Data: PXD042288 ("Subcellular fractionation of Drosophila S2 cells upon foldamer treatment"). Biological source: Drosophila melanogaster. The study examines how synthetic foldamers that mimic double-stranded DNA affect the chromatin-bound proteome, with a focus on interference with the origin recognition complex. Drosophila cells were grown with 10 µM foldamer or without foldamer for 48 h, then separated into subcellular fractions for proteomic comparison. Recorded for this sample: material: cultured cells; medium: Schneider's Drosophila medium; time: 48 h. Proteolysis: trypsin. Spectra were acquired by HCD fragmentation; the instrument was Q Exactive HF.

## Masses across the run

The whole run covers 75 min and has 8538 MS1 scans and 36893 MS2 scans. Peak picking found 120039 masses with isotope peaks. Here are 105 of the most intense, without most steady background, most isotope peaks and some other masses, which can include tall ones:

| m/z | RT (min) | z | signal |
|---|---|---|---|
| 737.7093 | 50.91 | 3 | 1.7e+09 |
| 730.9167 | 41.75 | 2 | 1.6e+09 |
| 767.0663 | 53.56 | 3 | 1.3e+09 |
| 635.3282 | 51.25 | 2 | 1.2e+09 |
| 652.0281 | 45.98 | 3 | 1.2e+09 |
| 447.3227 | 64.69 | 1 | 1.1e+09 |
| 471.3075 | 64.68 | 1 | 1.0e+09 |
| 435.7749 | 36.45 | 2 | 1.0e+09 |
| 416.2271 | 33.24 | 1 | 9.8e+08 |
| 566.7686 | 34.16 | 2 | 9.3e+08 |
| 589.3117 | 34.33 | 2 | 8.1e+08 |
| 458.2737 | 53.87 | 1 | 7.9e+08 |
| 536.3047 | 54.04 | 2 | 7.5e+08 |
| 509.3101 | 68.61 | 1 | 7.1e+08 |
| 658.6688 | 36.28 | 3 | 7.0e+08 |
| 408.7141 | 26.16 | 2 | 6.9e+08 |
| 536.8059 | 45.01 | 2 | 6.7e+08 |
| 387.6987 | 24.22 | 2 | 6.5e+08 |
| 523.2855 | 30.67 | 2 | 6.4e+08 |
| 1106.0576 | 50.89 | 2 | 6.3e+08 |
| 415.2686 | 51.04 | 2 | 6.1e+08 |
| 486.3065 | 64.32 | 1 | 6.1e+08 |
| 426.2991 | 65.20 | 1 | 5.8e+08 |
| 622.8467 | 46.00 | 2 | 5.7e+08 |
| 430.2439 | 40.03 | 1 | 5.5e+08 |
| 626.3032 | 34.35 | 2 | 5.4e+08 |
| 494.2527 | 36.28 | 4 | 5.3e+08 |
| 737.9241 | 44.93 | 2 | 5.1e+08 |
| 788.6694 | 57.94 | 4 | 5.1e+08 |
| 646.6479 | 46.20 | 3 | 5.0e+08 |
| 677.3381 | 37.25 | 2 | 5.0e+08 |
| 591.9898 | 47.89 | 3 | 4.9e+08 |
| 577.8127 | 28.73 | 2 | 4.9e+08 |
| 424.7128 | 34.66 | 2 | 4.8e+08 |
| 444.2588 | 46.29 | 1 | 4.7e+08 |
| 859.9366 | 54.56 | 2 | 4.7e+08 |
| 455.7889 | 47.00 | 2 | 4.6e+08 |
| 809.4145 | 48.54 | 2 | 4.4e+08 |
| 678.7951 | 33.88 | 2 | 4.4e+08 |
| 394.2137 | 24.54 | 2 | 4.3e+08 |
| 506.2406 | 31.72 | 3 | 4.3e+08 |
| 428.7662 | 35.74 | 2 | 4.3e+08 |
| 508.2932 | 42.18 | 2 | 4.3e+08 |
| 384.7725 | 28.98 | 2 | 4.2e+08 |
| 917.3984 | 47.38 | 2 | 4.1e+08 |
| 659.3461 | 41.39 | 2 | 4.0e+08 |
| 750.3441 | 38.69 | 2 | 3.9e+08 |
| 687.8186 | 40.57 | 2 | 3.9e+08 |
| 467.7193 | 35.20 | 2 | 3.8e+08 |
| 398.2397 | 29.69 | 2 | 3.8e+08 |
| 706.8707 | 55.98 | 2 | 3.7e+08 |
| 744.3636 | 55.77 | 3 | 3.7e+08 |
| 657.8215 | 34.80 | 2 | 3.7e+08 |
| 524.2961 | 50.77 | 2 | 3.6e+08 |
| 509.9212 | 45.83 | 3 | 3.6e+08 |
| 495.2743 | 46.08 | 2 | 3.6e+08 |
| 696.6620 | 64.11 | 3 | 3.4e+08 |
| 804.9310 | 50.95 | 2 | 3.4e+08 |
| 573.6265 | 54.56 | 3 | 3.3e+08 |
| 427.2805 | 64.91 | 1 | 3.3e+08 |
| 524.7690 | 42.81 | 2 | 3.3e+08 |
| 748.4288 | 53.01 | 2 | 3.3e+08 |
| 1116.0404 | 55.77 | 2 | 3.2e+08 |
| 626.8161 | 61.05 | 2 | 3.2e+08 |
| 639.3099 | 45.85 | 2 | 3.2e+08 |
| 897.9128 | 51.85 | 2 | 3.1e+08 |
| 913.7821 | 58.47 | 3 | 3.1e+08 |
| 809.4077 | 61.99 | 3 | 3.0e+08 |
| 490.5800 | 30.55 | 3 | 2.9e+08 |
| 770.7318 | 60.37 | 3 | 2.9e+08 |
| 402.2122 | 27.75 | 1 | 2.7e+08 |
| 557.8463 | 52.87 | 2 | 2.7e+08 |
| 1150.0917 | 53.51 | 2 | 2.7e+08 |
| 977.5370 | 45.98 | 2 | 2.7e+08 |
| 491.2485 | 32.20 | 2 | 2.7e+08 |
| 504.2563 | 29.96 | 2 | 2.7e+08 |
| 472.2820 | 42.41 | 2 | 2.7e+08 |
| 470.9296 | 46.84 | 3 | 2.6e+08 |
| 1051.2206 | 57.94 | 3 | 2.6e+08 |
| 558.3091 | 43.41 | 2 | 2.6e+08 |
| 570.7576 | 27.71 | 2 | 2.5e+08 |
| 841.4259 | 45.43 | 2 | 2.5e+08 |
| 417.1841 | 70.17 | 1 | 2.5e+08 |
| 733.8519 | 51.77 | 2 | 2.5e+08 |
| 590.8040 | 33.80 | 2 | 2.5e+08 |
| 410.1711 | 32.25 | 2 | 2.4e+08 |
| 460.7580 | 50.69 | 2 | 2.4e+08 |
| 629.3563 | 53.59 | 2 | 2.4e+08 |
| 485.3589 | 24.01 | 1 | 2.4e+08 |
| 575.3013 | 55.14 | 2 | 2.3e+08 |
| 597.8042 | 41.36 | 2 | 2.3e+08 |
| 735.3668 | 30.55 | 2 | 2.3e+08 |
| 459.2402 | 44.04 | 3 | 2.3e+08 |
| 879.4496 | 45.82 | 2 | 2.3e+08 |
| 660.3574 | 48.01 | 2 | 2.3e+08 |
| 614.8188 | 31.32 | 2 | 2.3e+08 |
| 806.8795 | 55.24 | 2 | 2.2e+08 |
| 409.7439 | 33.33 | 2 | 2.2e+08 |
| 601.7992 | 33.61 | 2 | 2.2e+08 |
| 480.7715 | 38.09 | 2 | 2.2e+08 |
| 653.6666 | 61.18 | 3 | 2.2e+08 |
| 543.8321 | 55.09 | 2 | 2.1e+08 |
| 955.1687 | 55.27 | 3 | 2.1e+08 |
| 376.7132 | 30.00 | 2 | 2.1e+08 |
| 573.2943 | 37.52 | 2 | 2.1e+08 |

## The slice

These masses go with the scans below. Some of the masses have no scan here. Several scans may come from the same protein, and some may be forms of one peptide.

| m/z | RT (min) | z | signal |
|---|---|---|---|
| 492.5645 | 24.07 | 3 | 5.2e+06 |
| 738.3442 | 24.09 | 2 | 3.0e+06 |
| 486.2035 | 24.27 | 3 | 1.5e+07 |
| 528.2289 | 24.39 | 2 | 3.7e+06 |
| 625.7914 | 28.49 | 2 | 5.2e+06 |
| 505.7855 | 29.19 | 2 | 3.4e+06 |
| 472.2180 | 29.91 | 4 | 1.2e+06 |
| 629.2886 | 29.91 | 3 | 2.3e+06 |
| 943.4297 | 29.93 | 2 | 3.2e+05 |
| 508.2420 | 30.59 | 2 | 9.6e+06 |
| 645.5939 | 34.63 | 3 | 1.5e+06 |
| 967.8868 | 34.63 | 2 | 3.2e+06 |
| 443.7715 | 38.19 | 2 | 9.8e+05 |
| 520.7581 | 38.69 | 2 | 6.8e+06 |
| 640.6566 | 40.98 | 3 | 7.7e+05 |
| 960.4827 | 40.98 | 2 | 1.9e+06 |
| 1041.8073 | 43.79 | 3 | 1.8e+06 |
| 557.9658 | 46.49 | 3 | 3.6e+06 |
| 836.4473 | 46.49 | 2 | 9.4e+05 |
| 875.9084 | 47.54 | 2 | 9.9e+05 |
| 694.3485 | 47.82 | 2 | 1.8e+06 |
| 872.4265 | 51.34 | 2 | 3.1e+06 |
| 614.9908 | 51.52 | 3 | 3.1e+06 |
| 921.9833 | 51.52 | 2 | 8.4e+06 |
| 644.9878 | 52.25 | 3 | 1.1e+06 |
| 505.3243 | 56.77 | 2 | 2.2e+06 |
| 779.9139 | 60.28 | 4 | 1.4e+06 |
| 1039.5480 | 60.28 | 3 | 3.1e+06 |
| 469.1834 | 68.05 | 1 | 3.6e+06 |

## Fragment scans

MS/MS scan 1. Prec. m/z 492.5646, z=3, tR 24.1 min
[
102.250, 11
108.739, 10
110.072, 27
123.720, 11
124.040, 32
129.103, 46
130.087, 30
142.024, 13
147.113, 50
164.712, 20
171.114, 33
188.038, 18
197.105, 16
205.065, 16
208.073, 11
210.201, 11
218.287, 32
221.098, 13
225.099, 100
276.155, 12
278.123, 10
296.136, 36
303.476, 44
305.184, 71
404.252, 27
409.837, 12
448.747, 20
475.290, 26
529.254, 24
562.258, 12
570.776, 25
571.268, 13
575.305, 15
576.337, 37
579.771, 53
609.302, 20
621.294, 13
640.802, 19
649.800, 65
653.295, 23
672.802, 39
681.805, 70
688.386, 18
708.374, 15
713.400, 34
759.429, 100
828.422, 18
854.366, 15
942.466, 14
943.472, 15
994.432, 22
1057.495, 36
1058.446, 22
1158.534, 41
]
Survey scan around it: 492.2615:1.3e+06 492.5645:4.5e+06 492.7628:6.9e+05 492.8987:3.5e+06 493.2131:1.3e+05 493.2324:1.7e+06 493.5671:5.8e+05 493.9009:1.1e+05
Potential peptides:
1. LGM[Oxidation]TDNDHTAVGTK - secure, 99%
Protein: GH01724p (p47, Q7K3Z3)
Marked peaks: imm(H) (110.072); y1-H2O (129.103); y1-NH3 (130.087); y1 (147.113); b2 (171.114); int GM[Oxidation] (205.065); y3 (305.184); y4 (404.252); y5 (475.290); y10^2 (529.254); y11-H2O^2 (570.776); y11-NH3^2 (571.268); y6 (576.337); y11^2 (579.771); y12-CH4SO^2 (621.294); y13-CH4SO^2 (649.800); y12^2 (653.295); y13-H2O^2 (672.802); y13^2 (681.805); y7 (713.400); y8 (828.422); y9 (942.466); y9 13C (943.472); y10 (1057.495); y11 (1158.534)

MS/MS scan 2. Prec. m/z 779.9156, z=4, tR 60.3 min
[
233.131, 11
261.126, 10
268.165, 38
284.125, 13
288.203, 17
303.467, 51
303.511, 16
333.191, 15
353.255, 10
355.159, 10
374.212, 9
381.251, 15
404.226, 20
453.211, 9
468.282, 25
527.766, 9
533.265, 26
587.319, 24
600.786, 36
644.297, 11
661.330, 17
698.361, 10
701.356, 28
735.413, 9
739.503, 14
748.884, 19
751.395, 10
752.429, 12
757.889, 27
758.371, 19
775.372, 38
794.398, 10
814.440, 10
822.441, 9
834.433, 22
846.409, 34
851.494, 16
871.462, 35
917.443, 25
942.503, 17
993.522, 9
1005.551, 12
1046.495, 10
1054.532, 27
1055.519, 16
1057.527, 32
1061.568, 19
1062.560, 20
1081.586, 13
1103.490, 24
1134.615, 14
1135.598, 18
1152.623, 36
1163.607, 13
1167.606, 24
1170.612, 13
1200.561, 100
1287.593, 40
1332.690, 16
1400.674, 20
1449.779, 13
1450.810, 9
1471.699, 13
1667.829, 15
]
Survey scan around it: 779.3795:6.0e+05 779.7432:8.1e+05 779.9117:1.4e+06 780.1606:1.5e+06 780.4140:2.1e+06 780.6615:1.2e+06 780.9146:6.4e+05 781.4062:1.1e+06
Potential peptides:
1. LGSPVANLVTEAPTVPVALSPGEAANQEASAR - probable, 90%
Protein: GH01724p (p47, Q7K3Z3)
Marked peaks: int PVA (268.165); int PGE (284.125); y3 (333.191); int PGEA (355.159); int PVAL (381.251); y4 (404.226); int PVALS (468.282); y5 (533.265); y12^2 (600.786); y13^2 (644.297); y6 (661.330); b8-NH3 (735.413); b8 (752.429); y7 (775.372); y17^2 (834.433); y8 (846.409); b9 (851.494); y9 (917.443); y10 (1046.495); b11 (1081.586); y11 (1103.490); b12-H2O (1134.615); b12-NH3 (1135.598); b12 (1152.623); y12 (1200.561); y13 (1287.593); b14-H2O (1332.690); y14 (1400.674); b15 (1449.779); y15 (1471.699); y17 (1667.829)
Likely co-fragmented peptide: M[Oxidation]LLELTHEAIIDAGLNPSDLR, 3+, precursor 779.75. Ions: b2 (261.126); y2 (288.203); b3 (374.212); y6 (701.356); y7 (814.440); y8 (871.462); y9 (942.503); y10 (1057.527); b10 (1167.606); y11 (1170.612)

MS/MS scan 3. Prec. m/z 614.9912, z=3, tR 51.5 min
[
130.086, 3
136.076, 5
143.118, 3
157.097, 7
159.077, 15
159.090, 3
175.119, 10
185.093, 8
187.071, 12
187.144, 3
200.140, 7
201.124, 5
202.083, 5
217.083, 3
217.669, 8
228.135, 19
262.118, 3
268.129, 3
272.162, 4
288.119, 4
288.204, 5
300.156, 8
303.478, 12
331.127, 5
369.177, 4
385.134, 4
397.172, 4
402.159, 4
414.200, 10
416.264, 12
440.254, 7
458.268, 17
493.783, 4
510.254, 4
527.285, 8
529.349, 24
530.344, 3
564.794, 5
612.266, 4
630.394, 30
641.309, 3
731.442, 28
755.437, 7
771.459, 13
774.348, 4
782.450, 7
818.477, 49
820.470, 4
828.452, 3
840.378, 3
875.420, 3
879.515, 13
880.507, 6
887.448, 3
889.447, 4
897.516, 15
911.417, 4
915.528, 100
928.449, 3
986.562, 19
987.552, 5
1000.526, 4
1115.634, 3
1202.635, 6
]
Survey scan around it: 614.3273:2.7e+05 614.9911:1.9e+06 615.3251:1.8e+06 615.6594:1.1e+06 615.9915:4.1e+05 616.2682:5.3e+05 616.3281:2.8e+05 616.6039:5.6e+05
Potential peptides:
1. DAINLNSEAPSTTLQIR - secure, 99%
Protein: GH01724p (p47, Q7K3Z3)
Marked peaks: int PS-CO (157.097); a2 (159.077); y1 (175.119); int PS (185.093); b2 (187.071); int IN-CO (200.140); int NS (202.083); int SE (217.083); int IN (228.135); a3 (272.162); int SEA (288.119); y2 (288.204); b3 (300.156); int NSE (331.127); b4-NH3 (397.172); b4 (414.200); y3 (416.264); y8^2 (458.268); y9^2 (493.783); b5-NH3 (510.254); b5 (527.285); y4 (529.349); y5 (630.394); y6 (731.442); y7 (818.477); b8-NH3 (840.378); y8-H2O (897.516); b9-NH3 (911.417); y8 (915.528); b9 (928.449); y9 (986.562); y11 (1202.635)

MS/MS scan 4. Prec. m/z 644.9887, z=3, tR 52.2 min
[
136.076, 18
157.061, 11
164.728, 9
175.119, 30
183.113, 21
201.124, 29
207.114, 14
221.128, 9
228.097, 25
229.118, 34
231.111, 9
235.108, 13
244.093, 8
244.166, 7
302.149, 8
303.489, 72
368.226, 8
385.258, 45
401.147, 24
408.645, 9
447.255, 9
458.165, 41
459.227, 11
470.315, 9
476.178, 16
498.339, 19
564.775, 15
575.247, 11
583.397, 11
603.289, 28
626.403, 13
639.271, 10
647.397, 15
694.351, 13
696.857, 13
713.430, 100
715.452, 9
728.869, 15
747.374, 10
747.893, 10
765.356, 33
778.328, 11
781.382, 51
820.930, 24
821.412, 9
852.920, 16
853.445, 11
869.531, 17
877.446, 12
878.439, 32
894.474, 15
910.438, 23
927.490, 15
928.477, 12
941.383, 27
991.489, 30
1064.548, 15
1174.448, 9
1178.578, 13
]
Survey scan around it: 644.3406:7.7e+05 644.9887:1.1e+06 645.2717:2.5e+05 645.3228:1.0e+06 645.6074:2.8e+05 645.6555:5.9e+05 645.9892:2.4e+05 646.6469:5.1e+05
Potential peptides:
1. IDFTLTNHNDDLM[Oxidation]VIR - secure, 99%
Protein: Unconventional myosin IC (Myo61F, Q23979)
Marked peaks: y1 (175.119); a2 (201.124); b2 (229.118); b4-H2O (459.227); y9^2 (564.775); y5-CH4SO (583.397); y5 (647.397); y12^2 (728.869); y14-CH4SO^2 (820.930); y14^2 (852.920); y7 (877.446); y15-CH4SO^2 (878.439); y15^2 (910.438); y8-CH4SO (927.490); y8 (991.489); y9-CH4SO (1064.548)

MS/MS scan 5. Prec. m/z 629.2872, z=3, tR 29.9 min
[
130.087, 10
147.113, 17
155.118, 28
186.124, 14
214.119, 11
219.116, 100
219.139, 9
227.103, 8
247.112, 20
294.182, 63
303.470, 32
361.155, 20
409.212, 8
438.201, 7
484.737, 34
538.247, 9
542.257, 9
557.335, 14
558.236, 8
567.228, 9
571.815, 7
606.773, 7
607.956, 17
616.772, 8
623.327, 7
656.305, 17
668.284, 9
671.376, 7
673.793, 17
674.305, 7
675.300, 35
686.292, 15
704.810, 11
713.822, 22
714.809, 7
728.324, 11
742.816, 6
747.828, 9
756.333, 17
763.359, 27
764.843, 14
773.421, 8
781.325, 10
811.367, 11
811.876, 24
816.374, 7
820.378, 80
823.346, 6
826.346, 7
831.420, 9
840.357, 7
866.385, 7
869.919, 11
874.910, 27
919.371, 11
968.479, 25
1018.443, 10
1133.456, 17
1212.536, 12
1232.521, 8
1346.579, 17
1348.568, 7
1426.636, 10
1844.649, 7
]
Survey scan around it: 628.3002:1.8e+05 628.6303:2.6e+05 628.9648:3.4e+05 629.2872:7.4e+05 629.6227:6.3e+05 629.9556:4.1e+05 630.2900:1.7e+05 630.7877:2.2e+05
Potential peptides:
1. M[Oxidation]VNVDVEDHRHEDFK - secure, 99%
Protein: GH01724p (p47, Q7K3Z3)
Marked peaks: y1-NH3 (130.087); y1 (147.113); int VN-CO (186.124); int VN (214.119); a2 (219.116); b2 (247.112); y2 (294.182); b3 (361.155); y3 (409.212); y7^2 (484.737); y4 (538.247); y8^2 (542.257); y9^2 (606.773); p-CH4SO^3 (607.956); y10^2 (656.305); b6 (674.305); y5 (675.300); y11-H2O^2 (704.810); y11^2 (713.822); y12^2 (763.359); y13-H2O^2 (811.367); y13-NH3^2 (811.876); y13^2 (820.378); y6 (831.420); y14^2 (869.919); y7 (968.479); y9 (1212.536); y11 (1426.636)

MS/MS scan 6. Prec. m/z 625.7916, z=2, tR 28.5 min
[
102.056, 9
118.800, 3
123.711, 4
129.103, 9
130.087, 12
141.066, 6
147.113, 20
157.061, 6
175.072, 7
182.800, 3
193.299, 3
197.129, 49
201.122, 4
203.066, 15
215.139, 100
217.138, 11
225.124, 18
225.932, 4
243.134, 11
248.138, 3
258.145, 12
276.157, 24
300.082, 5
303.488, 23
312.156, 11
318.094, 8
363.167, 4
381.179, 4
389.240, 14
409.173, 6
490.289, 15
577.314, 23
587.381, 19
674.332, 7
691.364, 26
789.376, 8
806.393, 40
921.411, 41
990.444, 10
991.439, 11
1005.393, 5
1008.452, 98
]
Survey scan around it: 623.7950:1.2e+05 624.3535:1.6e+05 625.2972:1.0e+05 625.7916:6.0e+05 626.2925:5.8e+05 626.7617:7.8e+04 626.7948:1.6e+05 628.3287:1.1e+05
Potential peptides:
1. ELSDDNSTIEK - secure, 99%
Protein: GH01724p (p47, Q7K3Z3)
Marked peaks: a1 (102.056); y1-H2O (129.103); y1-NH3 (130.087); y1 (147.113); int SD-CO (175.072); int LS (201.122); int SD (203.066); a2 (215.139); b2-H2O (225.124); b2 (243.134); y2-H2O (258.145); y2 (276.157); int SDD-H2O (300.082); b3-H2O (312.156); int SDD (318.094); y3 (389.240); y4 (490.289); y5 (577.314); y6-NH3 (674.332); y6 (691.364); y7 (806.393); y8 (921.411); y9-H2O (990.444); y9-H2O 13C (991.439); y9 (1008.452)

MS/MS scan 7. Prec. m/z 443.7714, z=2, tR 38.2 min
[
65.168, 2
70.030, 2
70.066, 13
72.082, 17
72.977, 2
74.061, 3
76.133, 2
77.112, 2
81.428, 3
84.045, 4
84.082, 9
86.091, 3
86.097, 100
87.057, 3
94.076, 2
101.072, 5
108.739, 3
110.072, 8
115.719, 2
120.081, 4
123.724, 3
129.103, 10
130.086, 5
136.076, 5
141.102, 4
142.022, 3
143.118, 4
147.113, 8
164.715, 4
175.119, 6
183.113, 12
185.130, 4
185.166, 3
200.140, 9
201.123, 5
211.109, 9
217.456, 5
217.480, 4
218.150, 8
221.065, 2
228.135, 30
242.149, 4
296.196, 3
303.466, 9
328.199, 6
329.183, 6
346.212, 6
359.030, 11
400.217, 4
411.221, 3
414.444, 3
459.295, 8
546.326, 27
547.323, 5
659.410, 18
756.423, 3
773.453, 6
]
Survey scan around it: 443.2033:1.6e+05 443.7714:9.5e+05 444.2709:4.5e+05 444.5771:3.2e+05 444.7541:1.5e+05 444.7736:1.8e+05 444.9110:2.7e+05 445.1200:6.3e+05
Potential peptides:
1. LNISLQAK - secure, 99%
Protein: Unconventional myosin IC (Myo61F, Q23979)
Marked peaks: imm(Q-NH3) (84.045); imm(K-NH3) (84.082); imm(L/I) (86.097); imm(N) (87.057); imm(Q) (101.072); y1-H2O (129.103); y1-NH3 (130.086); y1 (147.113); a2 (200.140); y2-NH3 (201.123); b2-NH3 (211.109); y2 (218.150); b2 (228.135); int LQ (242.149); y3-H2O (328.199); y3-NH3 (329.183); y3 (346.212); int SLQA (400.217); b4-NH3 (411.221); y4 (459.295); y5 (546.326); y6 (659.410); y7-NH3 (756.423); y7 (773.453)

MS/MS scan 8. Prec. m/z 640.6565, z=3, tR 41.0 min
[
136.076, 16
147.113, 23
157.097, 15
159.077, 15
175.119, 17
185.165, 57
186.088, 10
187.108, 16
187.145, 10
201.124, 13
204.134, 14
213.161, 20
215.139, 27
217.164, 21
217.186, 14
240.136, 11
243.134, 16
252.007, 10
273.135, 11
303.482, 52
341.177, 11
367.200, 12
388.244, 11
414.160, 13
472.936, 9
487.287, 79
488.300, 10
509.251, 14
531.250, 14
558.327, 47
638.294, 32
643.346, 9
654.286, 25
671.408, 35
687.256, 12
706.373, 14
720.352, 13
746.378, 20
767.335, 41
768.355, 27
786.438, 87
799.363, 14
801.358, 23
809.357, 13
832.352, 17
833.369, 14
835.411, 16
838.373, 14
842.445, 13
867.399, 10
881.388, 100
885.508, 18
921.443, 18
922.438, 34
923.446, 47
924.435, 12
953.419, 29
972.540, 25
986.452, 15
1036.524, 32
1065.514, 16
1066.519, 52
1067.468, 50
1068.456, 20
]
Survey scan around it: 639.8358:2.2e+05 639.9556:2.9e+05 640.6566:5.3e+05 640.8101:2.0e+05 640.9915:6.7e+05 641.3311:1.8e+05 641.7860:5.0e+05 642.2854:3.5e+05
Potential peptides:
1. SADSAVATSSASVDIAPAATK - probable, 90%
Protein: GH01724p (p47, Q7K3Z3)
Marked peaks: y1 (147.113); b2 (159.077); y4-NH3^2 (187.108); int APA (240.136); b5-H2O (414.160); y5 (487.287); y6 (558.327); y7 (671.408); y8 (786.438); y9 (885.508); y10 (972.540)

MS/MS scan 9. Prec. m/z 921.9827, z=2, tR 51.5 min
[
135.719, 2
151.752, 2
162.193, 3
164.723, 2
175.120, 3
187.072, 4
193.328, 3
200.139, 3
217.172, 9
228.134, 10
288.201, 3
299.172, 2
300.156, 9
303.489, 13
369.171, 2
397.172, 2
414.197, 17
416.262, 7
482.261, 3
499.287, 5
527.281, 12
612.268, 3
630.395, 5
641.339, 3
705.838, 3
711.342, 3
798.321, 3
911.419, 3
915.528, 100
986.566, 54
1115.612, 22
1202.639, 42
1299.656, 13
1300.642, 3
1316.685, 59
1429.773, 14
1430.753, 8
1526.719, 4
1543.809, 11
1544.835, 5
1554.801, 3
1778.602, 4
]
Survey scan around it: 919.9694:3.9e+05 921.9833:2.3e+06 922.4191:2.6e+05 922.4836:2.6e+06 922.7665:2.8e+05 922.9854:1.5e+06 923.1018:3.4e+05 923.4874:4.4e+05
Same neutral mass as scan 3, in a different charge state and at about the same time. Shared peaks include that scan's b5, y1, y2, y3, y5, y8, y9 and y11.
Potential peptides:
1. DAINLNSEAPSTTLQIR - secure, 99%
Protein: GH01724p (p47, Q7K3Z3)
Marked peaks: y1 (175.120); b2 (187.072); int IN-CO (200.139); int IN (228.134); y2 (288.201); int AIN (299.172); b3 (300.156); b4-NH3 (397.172); b4 (414.197); y3 (416.262); a5 (499.287); b5 (527.281); y5 (630.395); b7-NH3 (711.342); b9-NH3 (911.419); y8 (915.528); y9 (986.566); y10 (1115.612); y11 (1202.639); y12-NH3 (1299.656); y12 (1316.685); y13 (1429.773); y14 (1543.809)

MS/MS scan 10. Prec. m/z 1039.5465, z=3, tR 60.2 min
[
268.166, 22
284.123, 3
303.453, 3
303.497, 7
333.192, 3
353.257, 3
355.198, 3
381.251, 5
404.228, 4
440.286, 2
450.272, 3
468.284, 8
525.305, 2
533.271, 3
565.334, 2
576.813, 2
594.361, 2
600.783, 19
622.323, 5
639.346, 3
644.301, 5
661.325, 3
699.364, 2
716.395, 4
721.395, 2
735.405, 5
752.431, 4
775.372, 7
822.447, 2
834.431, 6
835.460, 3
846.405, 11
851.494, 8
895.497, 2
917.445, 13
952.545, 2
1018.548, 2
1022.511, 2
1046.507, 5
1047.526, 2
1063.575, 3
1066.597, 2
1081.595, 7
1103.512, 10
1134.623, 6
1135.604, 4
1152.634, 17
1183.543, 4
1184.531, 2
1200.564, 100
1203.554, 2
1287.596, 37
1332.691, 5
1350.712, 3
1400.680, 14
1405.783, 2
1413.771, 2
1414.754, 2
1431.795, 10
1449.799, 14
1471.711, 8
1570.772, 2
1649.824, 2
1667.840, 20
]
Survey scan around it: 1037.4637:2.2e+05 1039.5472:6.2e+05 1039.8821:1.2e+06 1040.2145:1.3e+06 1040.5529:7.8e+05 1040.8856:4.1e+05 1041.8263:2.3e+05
Same neutral mass as scan 2, at another charge and at about the same time. The peaks in common include scan 2's y12, y12^2, y13, y13^2, y14, y15, y17 and y17^2.
Potential peptides:
1. LGSPVANLVTEAPTVPVALSPGEAANQEASAR - secure, 99%
Protein: GH01724p (p47, Q7K3Z3)
Marked peaks: int PVA (268.166); int PGE (284.123); y3 (333.192); b4 (355.198); int PVAL (381.251); y4 (404.228); int PVALS (468.284); b6 (525.305); y5 (533.271); int PTVPVA (565.334); int PVANLV (594.361); y12^2 (600.783); b7-NH3 (622.323); b7 (639.346); y13^2 (644.301); y6 (661.325); b8-NH3 (735.405); b8 (752.431); y7 (775.372); y17^2 (834.431); y8 (846.405); b9 (851.494); y9 (917.445); b10 (952.545); y10 (1046.507); b11-H2O (1063.575); b11 (1081.595); y11 (1103.512); b12-H2O (1134.623); b12-NH3 (1135.604); b12 (1152.634); y12-NH3 (1183.543); y12 (1200.564); y13 (1287.596); b14 (1350.712); y14 (1400.680); b15-H2O (1431.795); b15 (1449.799); y15 (1471.711); y16 (1570.772); y17-H2O (1649.824); y17 (1667.840)

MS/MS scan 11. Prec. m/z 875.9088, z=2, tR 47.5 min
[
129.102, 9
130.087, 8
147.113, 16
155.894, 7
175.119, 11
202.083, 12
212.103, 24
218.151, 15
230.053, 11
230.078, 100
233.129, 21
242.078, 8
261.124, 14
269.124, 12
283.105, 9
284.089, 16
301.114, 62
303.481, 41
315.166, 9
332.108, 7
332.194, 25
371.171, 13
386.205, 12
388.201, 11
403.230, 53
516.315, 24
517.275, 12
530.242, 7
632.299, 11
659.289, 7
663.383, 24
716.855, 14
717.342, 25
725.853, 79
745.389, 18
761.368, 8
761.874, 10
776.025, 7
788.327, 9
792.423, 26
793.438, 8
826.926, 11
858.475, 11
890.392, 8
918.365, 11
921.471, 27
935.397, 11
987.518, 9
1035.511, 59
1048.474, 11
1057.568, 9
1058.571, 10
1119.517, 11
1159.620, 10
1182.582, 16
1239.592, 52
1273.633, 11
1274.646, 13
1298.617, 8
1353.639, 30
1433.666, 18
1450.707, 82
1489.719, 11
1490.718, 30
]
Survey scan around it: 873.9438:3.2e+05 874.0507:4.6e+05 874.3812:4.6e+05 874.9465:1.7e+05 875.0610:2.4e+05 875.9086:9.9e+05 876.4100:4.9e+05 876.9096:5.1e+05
Potential peptides:
1. NDAPNGFNEEFIANAK - secure, 99%
Protein: Unconventional myosin IC (Myo61F, Q23979)
Marked peaks: y1-H2O (129.102); y1-NH3 (130.087); y1 (147.113); a2 (202.083); int PN (212.103); y2 (218.151); b2 (230.078); int PNG (269.124); b3-H2O (283.105); b3-NH3 (284.089); b3 (301.114); y3-NH3 (315.166); y3 (332.194); y4-NH3 (386.205); y4 (403.230); y5 (516.315); y6 (663.383); y13-H2O^2 (716.855); y13-NH3^2 (717.342); y13^2 (725.853); y14^2 (761.368); y14^2 13C (761.874); y7 (792.423); y8 (921.471); y9 (1035.511); y10 (1182.582); y11 (1239.592); y12 (1353.639); y13-NH3 (1433.666); y13 (1450.707)

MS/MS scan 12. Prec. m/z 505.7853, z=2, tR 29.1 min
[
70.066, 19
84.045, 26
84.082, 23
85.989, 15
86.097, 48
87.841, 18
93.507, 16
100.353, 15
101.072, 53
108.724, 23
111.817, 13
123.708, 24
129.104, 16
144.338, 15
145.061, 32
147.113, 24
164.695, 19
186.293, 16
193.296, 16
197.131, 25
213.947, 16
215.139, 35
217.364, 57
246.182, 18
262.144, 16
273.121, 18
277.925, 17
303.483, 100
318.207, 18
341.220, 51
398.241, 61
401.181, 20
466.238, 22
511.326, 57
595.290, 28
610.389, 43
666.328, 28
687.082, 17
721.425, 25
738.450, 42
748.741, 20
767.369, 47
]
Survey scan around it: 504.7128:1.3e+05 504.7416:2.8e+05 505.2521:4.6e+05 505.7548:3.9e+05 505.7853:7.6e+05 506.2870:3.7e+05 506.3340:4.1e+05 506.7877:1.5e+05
Potential peptides:
1. SGQQVLGPPK - secure, 99%
Protein: GH01724p (p47, Q7K3Z3)
Marked peaks: imm(P) (70.066); imm(Q-NH3) (84.045); imm(K-NH3) (84.082); imm(L/I) (86.097); imm(Q) (101.072); y1-H2O (129.104); b2 (145.061); y1 (147.113); b3 (273.121); y3 (341.220); y4 (398.241); b4 (401.181); y5 (511.326); y6 (610.389); y7-NH3 (721.425); y7 (738.450)

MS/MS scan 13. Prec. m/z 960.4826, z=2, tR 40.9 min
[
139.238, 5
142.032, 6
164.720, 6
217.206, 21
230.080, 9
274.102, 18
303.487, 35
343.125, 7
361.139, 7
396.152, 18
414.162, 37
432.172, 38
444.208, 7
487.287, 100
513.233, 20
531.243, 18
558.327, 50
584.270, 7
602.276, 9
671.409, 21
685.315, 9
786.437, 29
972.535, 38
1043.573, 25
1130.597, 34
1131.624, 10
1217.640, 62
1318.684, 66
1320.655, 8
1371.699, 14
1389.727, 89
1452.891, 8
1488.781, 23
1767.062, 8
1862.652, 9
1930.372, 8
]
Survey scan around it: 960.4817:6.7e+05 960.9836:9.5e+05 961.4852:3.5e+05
The same neutral mass as scan 8, in a different charge state and at about the same time. The peaks in common include that scan's y5, y6, y7, y8 and y10.
Potential peptides:
1. SADSAVATSSASVDIAPAATK - secure, 99%
Protein: GH01724p (p47, Q7K3Z3)
Marked peaks: b3 (274.102); b4-H2O (343.125); b4 (361.139); b5-H2O (414.162); b5 (432.172); y5 (487.287); b6-H2O (513.233); b6 (531.243); y6 (558.327); b7-H2O (584.270); b7 (602.276); y7 (671.409); b8-H2O (685.315); y8 (786.437); y10 (972.535); y11 (1043.573); y12 (1130.597); y13 (1217.640); y14 (1318.684); y15-H2O (1371.699); y15 (1389.727); y16 (1488.781)

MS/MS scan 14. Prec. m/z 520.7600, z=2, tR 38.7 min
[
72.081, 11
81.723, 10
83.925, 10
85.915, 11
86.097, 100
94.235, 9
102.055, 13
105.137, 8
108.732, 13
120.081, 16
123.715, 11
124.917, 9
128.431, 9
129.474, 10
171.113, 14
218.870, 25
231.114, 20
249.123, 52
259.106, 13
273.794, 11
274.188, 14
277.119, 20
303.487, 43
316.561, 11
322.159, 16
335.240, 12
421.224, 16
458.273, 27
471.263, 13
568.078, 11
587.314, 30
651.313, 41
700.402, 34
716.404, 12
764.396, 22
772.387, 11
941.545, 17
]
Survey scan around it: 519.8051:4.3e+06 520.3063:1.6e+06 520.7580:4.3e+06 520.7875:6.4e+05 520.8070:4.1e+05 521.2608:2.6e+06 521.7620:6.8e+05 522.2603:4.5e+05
Potential peptides:
1. EFLETVM[Oxidation]R - secure, 98%
Protein: GH01724p (p47, Q7K3Z3)
Marked peaks: imm(V) (72.081); imm(L/I) (86.097); a1 (102.055); imm(F) (120.081); a2 (249.123); b2-H2O (259.106); b2 (277.119); y2 (322.159); y3 (421.224); y4-CH4SO (458.273); y5-CH4SO (587.314); y5 (651.313); y6-CH4SO (700.402); y6 (764.396)

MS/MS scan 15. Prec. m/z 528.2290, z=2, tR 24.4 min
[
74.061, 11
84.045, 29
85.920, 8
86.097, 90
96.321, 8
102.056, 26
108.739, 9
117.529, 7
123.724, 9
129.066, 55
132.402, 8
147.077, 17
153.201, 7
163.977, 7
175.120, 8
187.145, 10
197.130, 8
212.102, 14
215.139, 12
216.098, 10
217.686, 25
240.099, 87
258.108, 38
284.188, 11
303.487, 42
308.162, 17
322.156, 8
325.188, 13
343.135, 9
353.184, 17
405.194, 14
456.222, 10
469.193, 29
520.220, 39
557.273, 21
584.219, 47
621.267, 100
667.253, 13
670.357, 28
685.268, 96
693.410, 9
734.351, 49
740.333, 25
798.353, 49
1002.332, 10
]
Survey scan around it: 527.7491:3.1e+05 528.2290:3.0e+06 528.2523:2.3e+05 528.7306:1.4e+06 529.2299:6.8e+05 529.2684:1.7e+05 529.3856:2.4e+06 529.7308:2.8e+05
Potential peptides:
1. EQLTDM[Oxidation]M[Oxidation]R - secure, 99%
Protein: GH01724p (p47, Q7K3Z3)
Marked peaks: imm(T) (74.061); imm(E-H2O) (84.045); imm(L/I) (86.097); a1 (102.056); y1 (175.120); int LT-CO (187.145); int LT-H2O (197.130); int LT (215.139); b2-H2O (240.099); b2 (258.108); y2 (322.156); y5^2 (343.135); b3-H2O (353.184); y3-CH4SO (405.194); y3 (469.193); y4-CH4SO (520.220); y4 (584.219); y5-CH4SO (621.267); y5-H2O (667.253); y5 (685.268); y6-CH4SO (734.351); y6 (798.353)

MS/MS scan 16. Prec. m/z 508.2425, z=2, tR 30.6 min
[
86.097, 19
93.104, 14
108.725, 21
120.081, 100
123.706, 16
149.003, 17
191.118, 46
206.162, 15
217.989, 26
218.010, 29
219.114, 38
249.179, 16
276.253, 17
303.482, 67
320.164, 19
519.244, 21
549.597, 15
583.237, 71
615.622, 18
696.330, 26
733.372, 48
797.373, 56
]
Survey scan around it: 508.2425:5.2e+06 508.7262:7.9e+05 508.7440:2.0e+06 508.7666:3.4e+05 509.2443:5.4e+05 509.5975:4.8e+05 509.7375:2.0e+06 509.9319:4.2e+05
Potential peptides:
1. FATLSDM[Oxidation]SK - probable, 90%
Protein: GH01724p (p47, Q7K3Z3)
Marked peaks: imm(L/I) (86.097); imm(F) (120.081); a2 (191.118); b2 (219.114); b3 (320.164); y5-CH4SO (519.244); y5 (583.237); y6 (696.330); y7-CH4SO (733.372); y7 (797.373)

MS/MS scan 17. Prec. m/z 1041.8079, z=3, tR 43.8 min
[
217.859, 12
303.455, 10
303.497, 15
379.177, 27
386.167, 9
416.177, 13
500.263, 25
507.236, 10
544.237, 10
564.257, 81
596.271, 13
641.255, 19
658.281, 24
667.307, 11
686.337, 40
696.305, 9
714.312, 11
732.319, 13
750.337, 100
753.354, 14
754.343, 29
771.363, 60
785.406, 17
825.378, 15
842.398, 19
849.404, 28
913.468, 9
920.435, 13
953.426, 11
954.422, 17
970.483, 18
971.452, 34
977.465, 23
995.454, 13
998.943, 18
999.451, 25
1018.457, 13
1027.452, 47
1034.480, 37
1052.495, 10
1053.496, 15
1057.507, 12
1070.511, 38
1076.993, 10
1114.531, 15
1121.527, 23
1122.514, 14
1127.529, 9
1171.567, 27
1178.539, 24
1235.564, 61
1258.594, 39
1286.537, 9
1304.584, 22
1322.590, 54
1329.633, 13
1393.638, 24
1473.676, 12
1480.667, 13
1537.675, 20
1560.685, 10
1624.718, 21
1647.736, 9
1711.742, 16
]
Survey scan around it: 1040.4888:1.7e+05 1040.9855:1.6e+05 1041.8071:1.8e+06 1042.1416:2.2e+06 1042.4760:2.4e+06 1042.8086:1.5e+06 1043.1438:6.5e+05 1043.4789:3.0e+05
Potential peptides:
1. SAQEQNIAEVGPSTSSGSASGGSGGAVWGQGM[Oxidation]R - secure, 99%
Protein: GH01724p (p47, Q7K3Z3)
Marked peaks: y3 (379.177); int QEQ (386.167); b4 (416.177); y4 (507.236); b5 (544.237); y5 (564.257); b6-NH3 (641.255); b6 (658.281); y6-CH4SO (686.337); y16-NH3^2 (732.319); y6 (750.337); b7-H2O (753.354); b7-NH3 (754.343); b7 (771.363); y7-CH4SO (785.406); b8-NH3 (825.378); b8 (842.398); y7 (849.404); y9-CH4SO (913.468); y8 (920.435); b9-H2O (953.426); b9-NH3 (954.422); y10-CH4SO (970.483); b9 (971.452); y9 (977.465); y23-CH4SO^2 (995.454); y22^2 (998.943); y22^2 13C (999.451); y23-H2O^2 (1018.457); y23^2 (1027.452); y10 (1034.480); b10-H2O (1052.495); b10-NH3 (1053.496); b10 (1070.511); y24^2 (1076.993); y11 (1121.527); b11 (1127.529); y13-CH4SO (1171.567); y12 (1178.539); y13 (1235.564); y14-CH4SO (1258.594); y14-H2O (1304.584); y14 (1322.590); y15-CH4SO (1329.633); y15 (1393.638); y17-CH4SO (1473.676); y16 (1480.667); y17 (1537.675); y18 (1624.718); y19 (1711.742)

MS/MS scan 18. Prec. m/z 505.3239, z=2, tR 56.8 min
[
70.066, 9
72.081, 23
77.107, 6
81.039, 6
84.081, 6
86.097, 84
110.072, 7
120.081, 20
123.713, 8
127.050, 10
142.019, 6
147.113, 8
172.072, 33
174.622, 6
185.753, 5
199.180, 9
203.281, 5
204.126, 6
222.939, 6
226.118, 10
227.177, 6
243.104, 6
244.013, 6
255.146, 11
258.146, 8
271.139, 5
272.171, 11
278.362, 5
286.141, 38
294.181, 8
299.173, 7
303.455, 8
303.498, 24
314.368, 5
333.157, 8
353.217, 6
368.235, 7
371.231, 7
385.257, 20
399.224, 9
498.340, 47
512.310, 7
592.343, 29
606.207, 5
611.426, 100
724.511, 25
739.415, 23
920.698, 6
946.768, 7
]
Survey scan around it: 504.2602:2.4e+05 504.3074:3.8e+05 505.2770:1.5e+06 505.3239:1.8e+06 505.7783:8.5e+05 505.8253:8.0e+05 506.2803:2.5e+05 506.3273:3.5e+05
Potential peptides:
1. GDLILIIPR - secure, 99%
Protein: Unconventional myosin IC (Myo61F, Q23979)
Marked peaks: imm(P) (70.066); imm(L/I) (86.097); int LI-CO (199.180); int LI (227.177); y2-NH3 (255.146); a3 (258.146); y2 (272.171); b3 (286.141); y3-NH3 (368.235); a4 (371.231); y3 (385.257); b4 (399.224); y4 (498.340); b5 (512.310); y5 (611.426); y6 (724.511)

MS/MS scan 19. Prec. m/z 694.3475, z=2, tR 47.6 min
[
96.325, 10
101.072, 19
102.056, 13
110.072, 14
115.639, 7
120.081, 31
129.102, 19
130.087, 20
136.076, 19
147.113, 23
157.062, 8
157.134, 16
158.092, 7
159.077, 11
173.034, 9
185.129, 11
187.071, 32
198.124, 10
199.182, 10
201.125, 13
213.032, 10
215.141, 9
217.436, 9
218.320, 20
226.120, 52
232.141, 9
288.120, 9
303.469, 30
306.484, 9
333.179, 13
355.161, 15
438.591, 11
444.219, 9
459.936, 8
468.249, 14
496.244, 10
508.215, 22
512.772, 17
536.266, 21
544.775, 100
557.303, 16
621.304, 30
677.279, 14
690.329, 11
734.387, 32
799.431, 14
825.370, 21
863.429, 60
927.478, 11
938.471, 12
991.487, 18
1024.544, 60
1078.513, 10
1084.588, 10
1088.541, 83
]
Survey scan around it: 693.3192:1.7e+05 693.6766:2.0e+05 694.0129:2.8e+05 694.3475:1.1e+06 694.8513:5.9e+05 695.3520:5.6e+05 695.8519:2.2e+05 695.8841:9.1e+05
Potential peptides:
1. GEIPQELLEM[Oxidation]GR - secure, 99%
Protein: GH01724p (p47, Q7K3Z3)
Marked peaks: imm(Q) (101.072); imm(E) (102.056); y1-NH3 (158.092); a2 (159.077); b2 (187.071); y2 (232.141); int PQE (355.161); y4-CH4SO (444.219); int EIPQ (468.249); y8^2 (496.244); y4 (508.215); y9-CH4SO^2 (512.772); y9-NH3^2 (536.266); y9^2 (544.775); y5-CH4SO (557.303); y5 (621.304); y6 (734.387); y7-CH4SO (799.431); y7 (863.429); y8 (991.487); y9-CH4SO (1024.544); y9 (1088.541)

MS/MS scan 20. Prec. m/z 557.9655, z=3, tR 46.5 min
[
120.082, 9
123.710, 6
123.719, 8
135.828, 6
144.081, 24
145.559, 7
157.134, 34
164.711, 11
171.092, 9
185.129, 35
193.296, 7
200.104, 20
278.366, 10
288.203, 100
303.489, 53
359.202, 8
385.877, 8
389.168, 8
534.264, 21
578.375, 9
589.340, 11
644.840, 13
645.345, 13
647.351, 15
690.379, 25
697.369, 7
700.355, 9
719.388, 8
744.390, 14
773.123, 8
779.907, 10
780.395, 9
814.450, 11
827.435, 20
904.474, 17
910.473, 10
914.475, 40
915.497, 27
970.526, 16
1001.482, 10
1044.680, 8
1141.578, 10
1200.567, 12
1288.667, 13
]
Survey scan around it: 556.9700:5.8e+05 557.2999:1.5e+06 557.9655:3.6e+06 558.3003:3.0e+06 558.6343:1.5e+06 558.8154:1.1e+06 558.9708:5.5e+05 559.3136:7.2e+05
Potential peptides:
1. LAAQFNLSHTVSDIR - secure, 99%
Protein: GH01724p (p47, Q7K3Z3)
Marked peaks: imm(F) (120.082); a2 (157.134); b2 (185.129); int AQ (200.104); y2 (288.203); y5 (589.340); y11^2 (644.840); b6 (645.345); y6 (690.379); y12-NH3^2 (700.355); y13^2 (744.390); y14^2 (779.907); y7 (827.435); y8 (914.475); y10 (1141.578); y11 (1288.667)

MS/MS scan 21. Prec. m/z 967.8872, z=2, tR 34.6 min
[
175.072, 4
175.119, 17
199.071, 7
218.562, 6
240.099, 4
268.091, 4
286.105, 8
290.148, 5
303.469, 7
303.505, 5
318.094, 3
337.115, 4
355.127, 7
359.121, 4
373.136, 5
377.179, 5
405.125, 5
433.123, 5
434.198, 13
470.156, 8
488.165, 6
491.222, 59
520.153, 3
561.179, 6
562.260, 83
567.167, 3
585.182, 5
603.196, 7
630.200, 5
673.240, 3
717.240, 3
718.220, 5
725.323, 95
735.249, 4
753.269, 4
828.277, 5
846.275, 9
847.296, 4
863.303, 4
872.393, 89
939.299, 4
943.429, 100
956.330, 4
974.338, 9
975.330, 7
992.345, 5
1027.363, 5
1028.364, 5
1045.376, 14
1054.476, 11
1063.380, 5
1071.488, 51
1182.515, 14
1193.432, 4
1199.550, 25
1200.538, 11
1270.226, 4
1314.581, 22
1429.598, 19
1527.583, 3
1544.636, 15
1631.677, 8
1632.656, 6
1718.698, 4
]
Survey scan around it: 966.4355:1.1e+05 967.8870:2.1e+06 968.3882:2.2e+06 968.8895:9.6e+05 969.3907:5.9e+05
Potential peptides:
1. ESSSDDDQQAFYAGGSDR - secure, 99%
Protein: GH01724p (p47, Q7K3Z3)
Marked peaks: int SS (175.072); y1 (175.119); b2-H2O (199.071); b3-H2O (286.105); y2 (290.148); int SDD (318.094); int DDQ (359.121); b4-H2O (373.136); y3 (377.179); int SSDD (405.125); int SDDD (433.123); y4 (434.198); b5-H2O (488.165); y5 (491.222); y6 (562.260); b6-H2O (603.196); b7-H2O (718.220); y7 (725.323); b8-H2O (846.275); y8 (872.393); y9 (943.429); b9-H2O (974.338); b9-NH3 (975.330); b9 (992.345); b10-H2O (1045.376); y10-NH3 (1054.476); b10 (1063.380); y10 (1071.488); y11-NH3 (1182.515); b11-NH3 (1193.432); y11 (1199.550); y12 (1314.581); y13 (1429.598); y14-NH3 (1527.583); y14 (1544.636); y15 (1631.677); y16 (1718.698)

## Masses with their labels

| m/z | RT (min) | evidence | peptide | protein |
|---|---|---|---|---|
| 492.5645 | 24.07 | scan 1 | LGM[Oxidation]TDNDHTAVGTK | p47 |
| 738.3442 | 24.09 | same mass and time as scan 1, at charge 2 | LGM[Oxidation]TDNDHTAVGTK | p47 |
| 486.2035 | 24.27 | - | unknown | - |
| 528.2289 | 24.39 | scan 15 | EQLTDM[Oxidation]M[Oxidation]R | p47 |
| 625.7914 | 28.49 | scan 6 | ELSDDNSTIEK | p47 |
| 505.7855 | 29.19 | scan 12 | SGQQVLGPPK | p47 |
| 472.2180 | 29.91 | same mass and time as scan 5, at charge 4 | M[Oxidation]VNVDVEDHRHEDFK | p47 |
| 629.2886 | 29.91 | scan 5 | M[Oxidation]VNVDVEDHRHEDFK | p47 |
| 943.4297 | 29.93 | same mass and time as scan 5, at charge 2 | M[Oxidation]VNVDVEDHRHEDFK | p47 |
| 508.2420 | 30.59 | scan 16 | FATLSDM[Oxidation]SK | p47 |
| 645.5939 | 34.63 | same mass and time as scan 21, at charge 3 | ESSSDDDQQAFYAGGSDR | p47 |
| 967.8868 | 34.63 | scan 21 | ESSSDDDQQAFYAGGSDR | p47 |
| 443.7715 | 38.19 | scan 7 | LNISLQAK | Myo61F |
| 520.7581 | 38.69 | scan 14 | EFLETVM[Oxidation]R | p47 |
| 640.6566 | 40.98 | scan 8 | SADSAVATSSASVDIAPAATK | p47 |
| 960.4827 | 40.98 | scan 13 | SADSAVATSSASVDIAPAATK | p47 |
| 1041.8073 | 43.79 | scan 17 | SAQEQNIAEVGPSTSSGSASGGSGGAVWGQGM[Oxidation]R | p47 |
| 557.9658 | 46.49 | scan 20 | LAAQFNLSHTVSDIR | p47 |
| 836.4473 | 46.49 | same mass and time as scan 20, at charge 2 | LAAQFNLSHTVSDIR | p47 |
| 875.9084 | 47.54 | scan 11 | NDAPNGFNEEFIANAK | Myo61F |
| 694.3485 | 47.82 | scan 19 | GEIPQELLEM[Oxidation]GR | p47 |
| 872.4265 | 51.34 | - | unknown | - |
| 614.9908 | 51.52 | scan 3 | DAINLNSEAPSTTLQIR | p47 |
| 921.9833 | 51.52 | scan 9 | DAINLNSEAPSTTLQIR | p47 |
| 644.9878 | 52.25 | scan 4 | IDFTLTNHNDDLM[Oxidation]VIR | Myo61F |
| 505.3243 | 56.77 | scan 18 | GDLILIIPR | Myo61F |
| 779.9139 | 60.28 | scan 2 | LGSPVANLVTEAPTVPVALSPGEAANQEASAR | p47 |
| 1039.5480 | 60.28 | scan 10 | LGSPVANLVTEAPTVPVALSPGEAANQEASAR | p47 |
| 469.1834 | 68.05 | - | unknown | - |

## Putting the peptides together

- Scans 1, 2, 3, 5, 6, 8, 9, 10, 12, 13, 14, 15, 16, 17, 19, 20 and 21: 14 peptides of GH01724p (p47, Q7K3Z3). These scans cover residues 82-102, 107-143, 149-203, 241-275, 290-338, 345-359 and 384-394 of its 407 residues.
- Scans 4, 7, 11 and 18: 4 peptides of Unconventional myosin IC (Myo61F, Q23979). These scans cover residues 370-377, 770-785, 941-956 and 966-974 of its 1035 residues.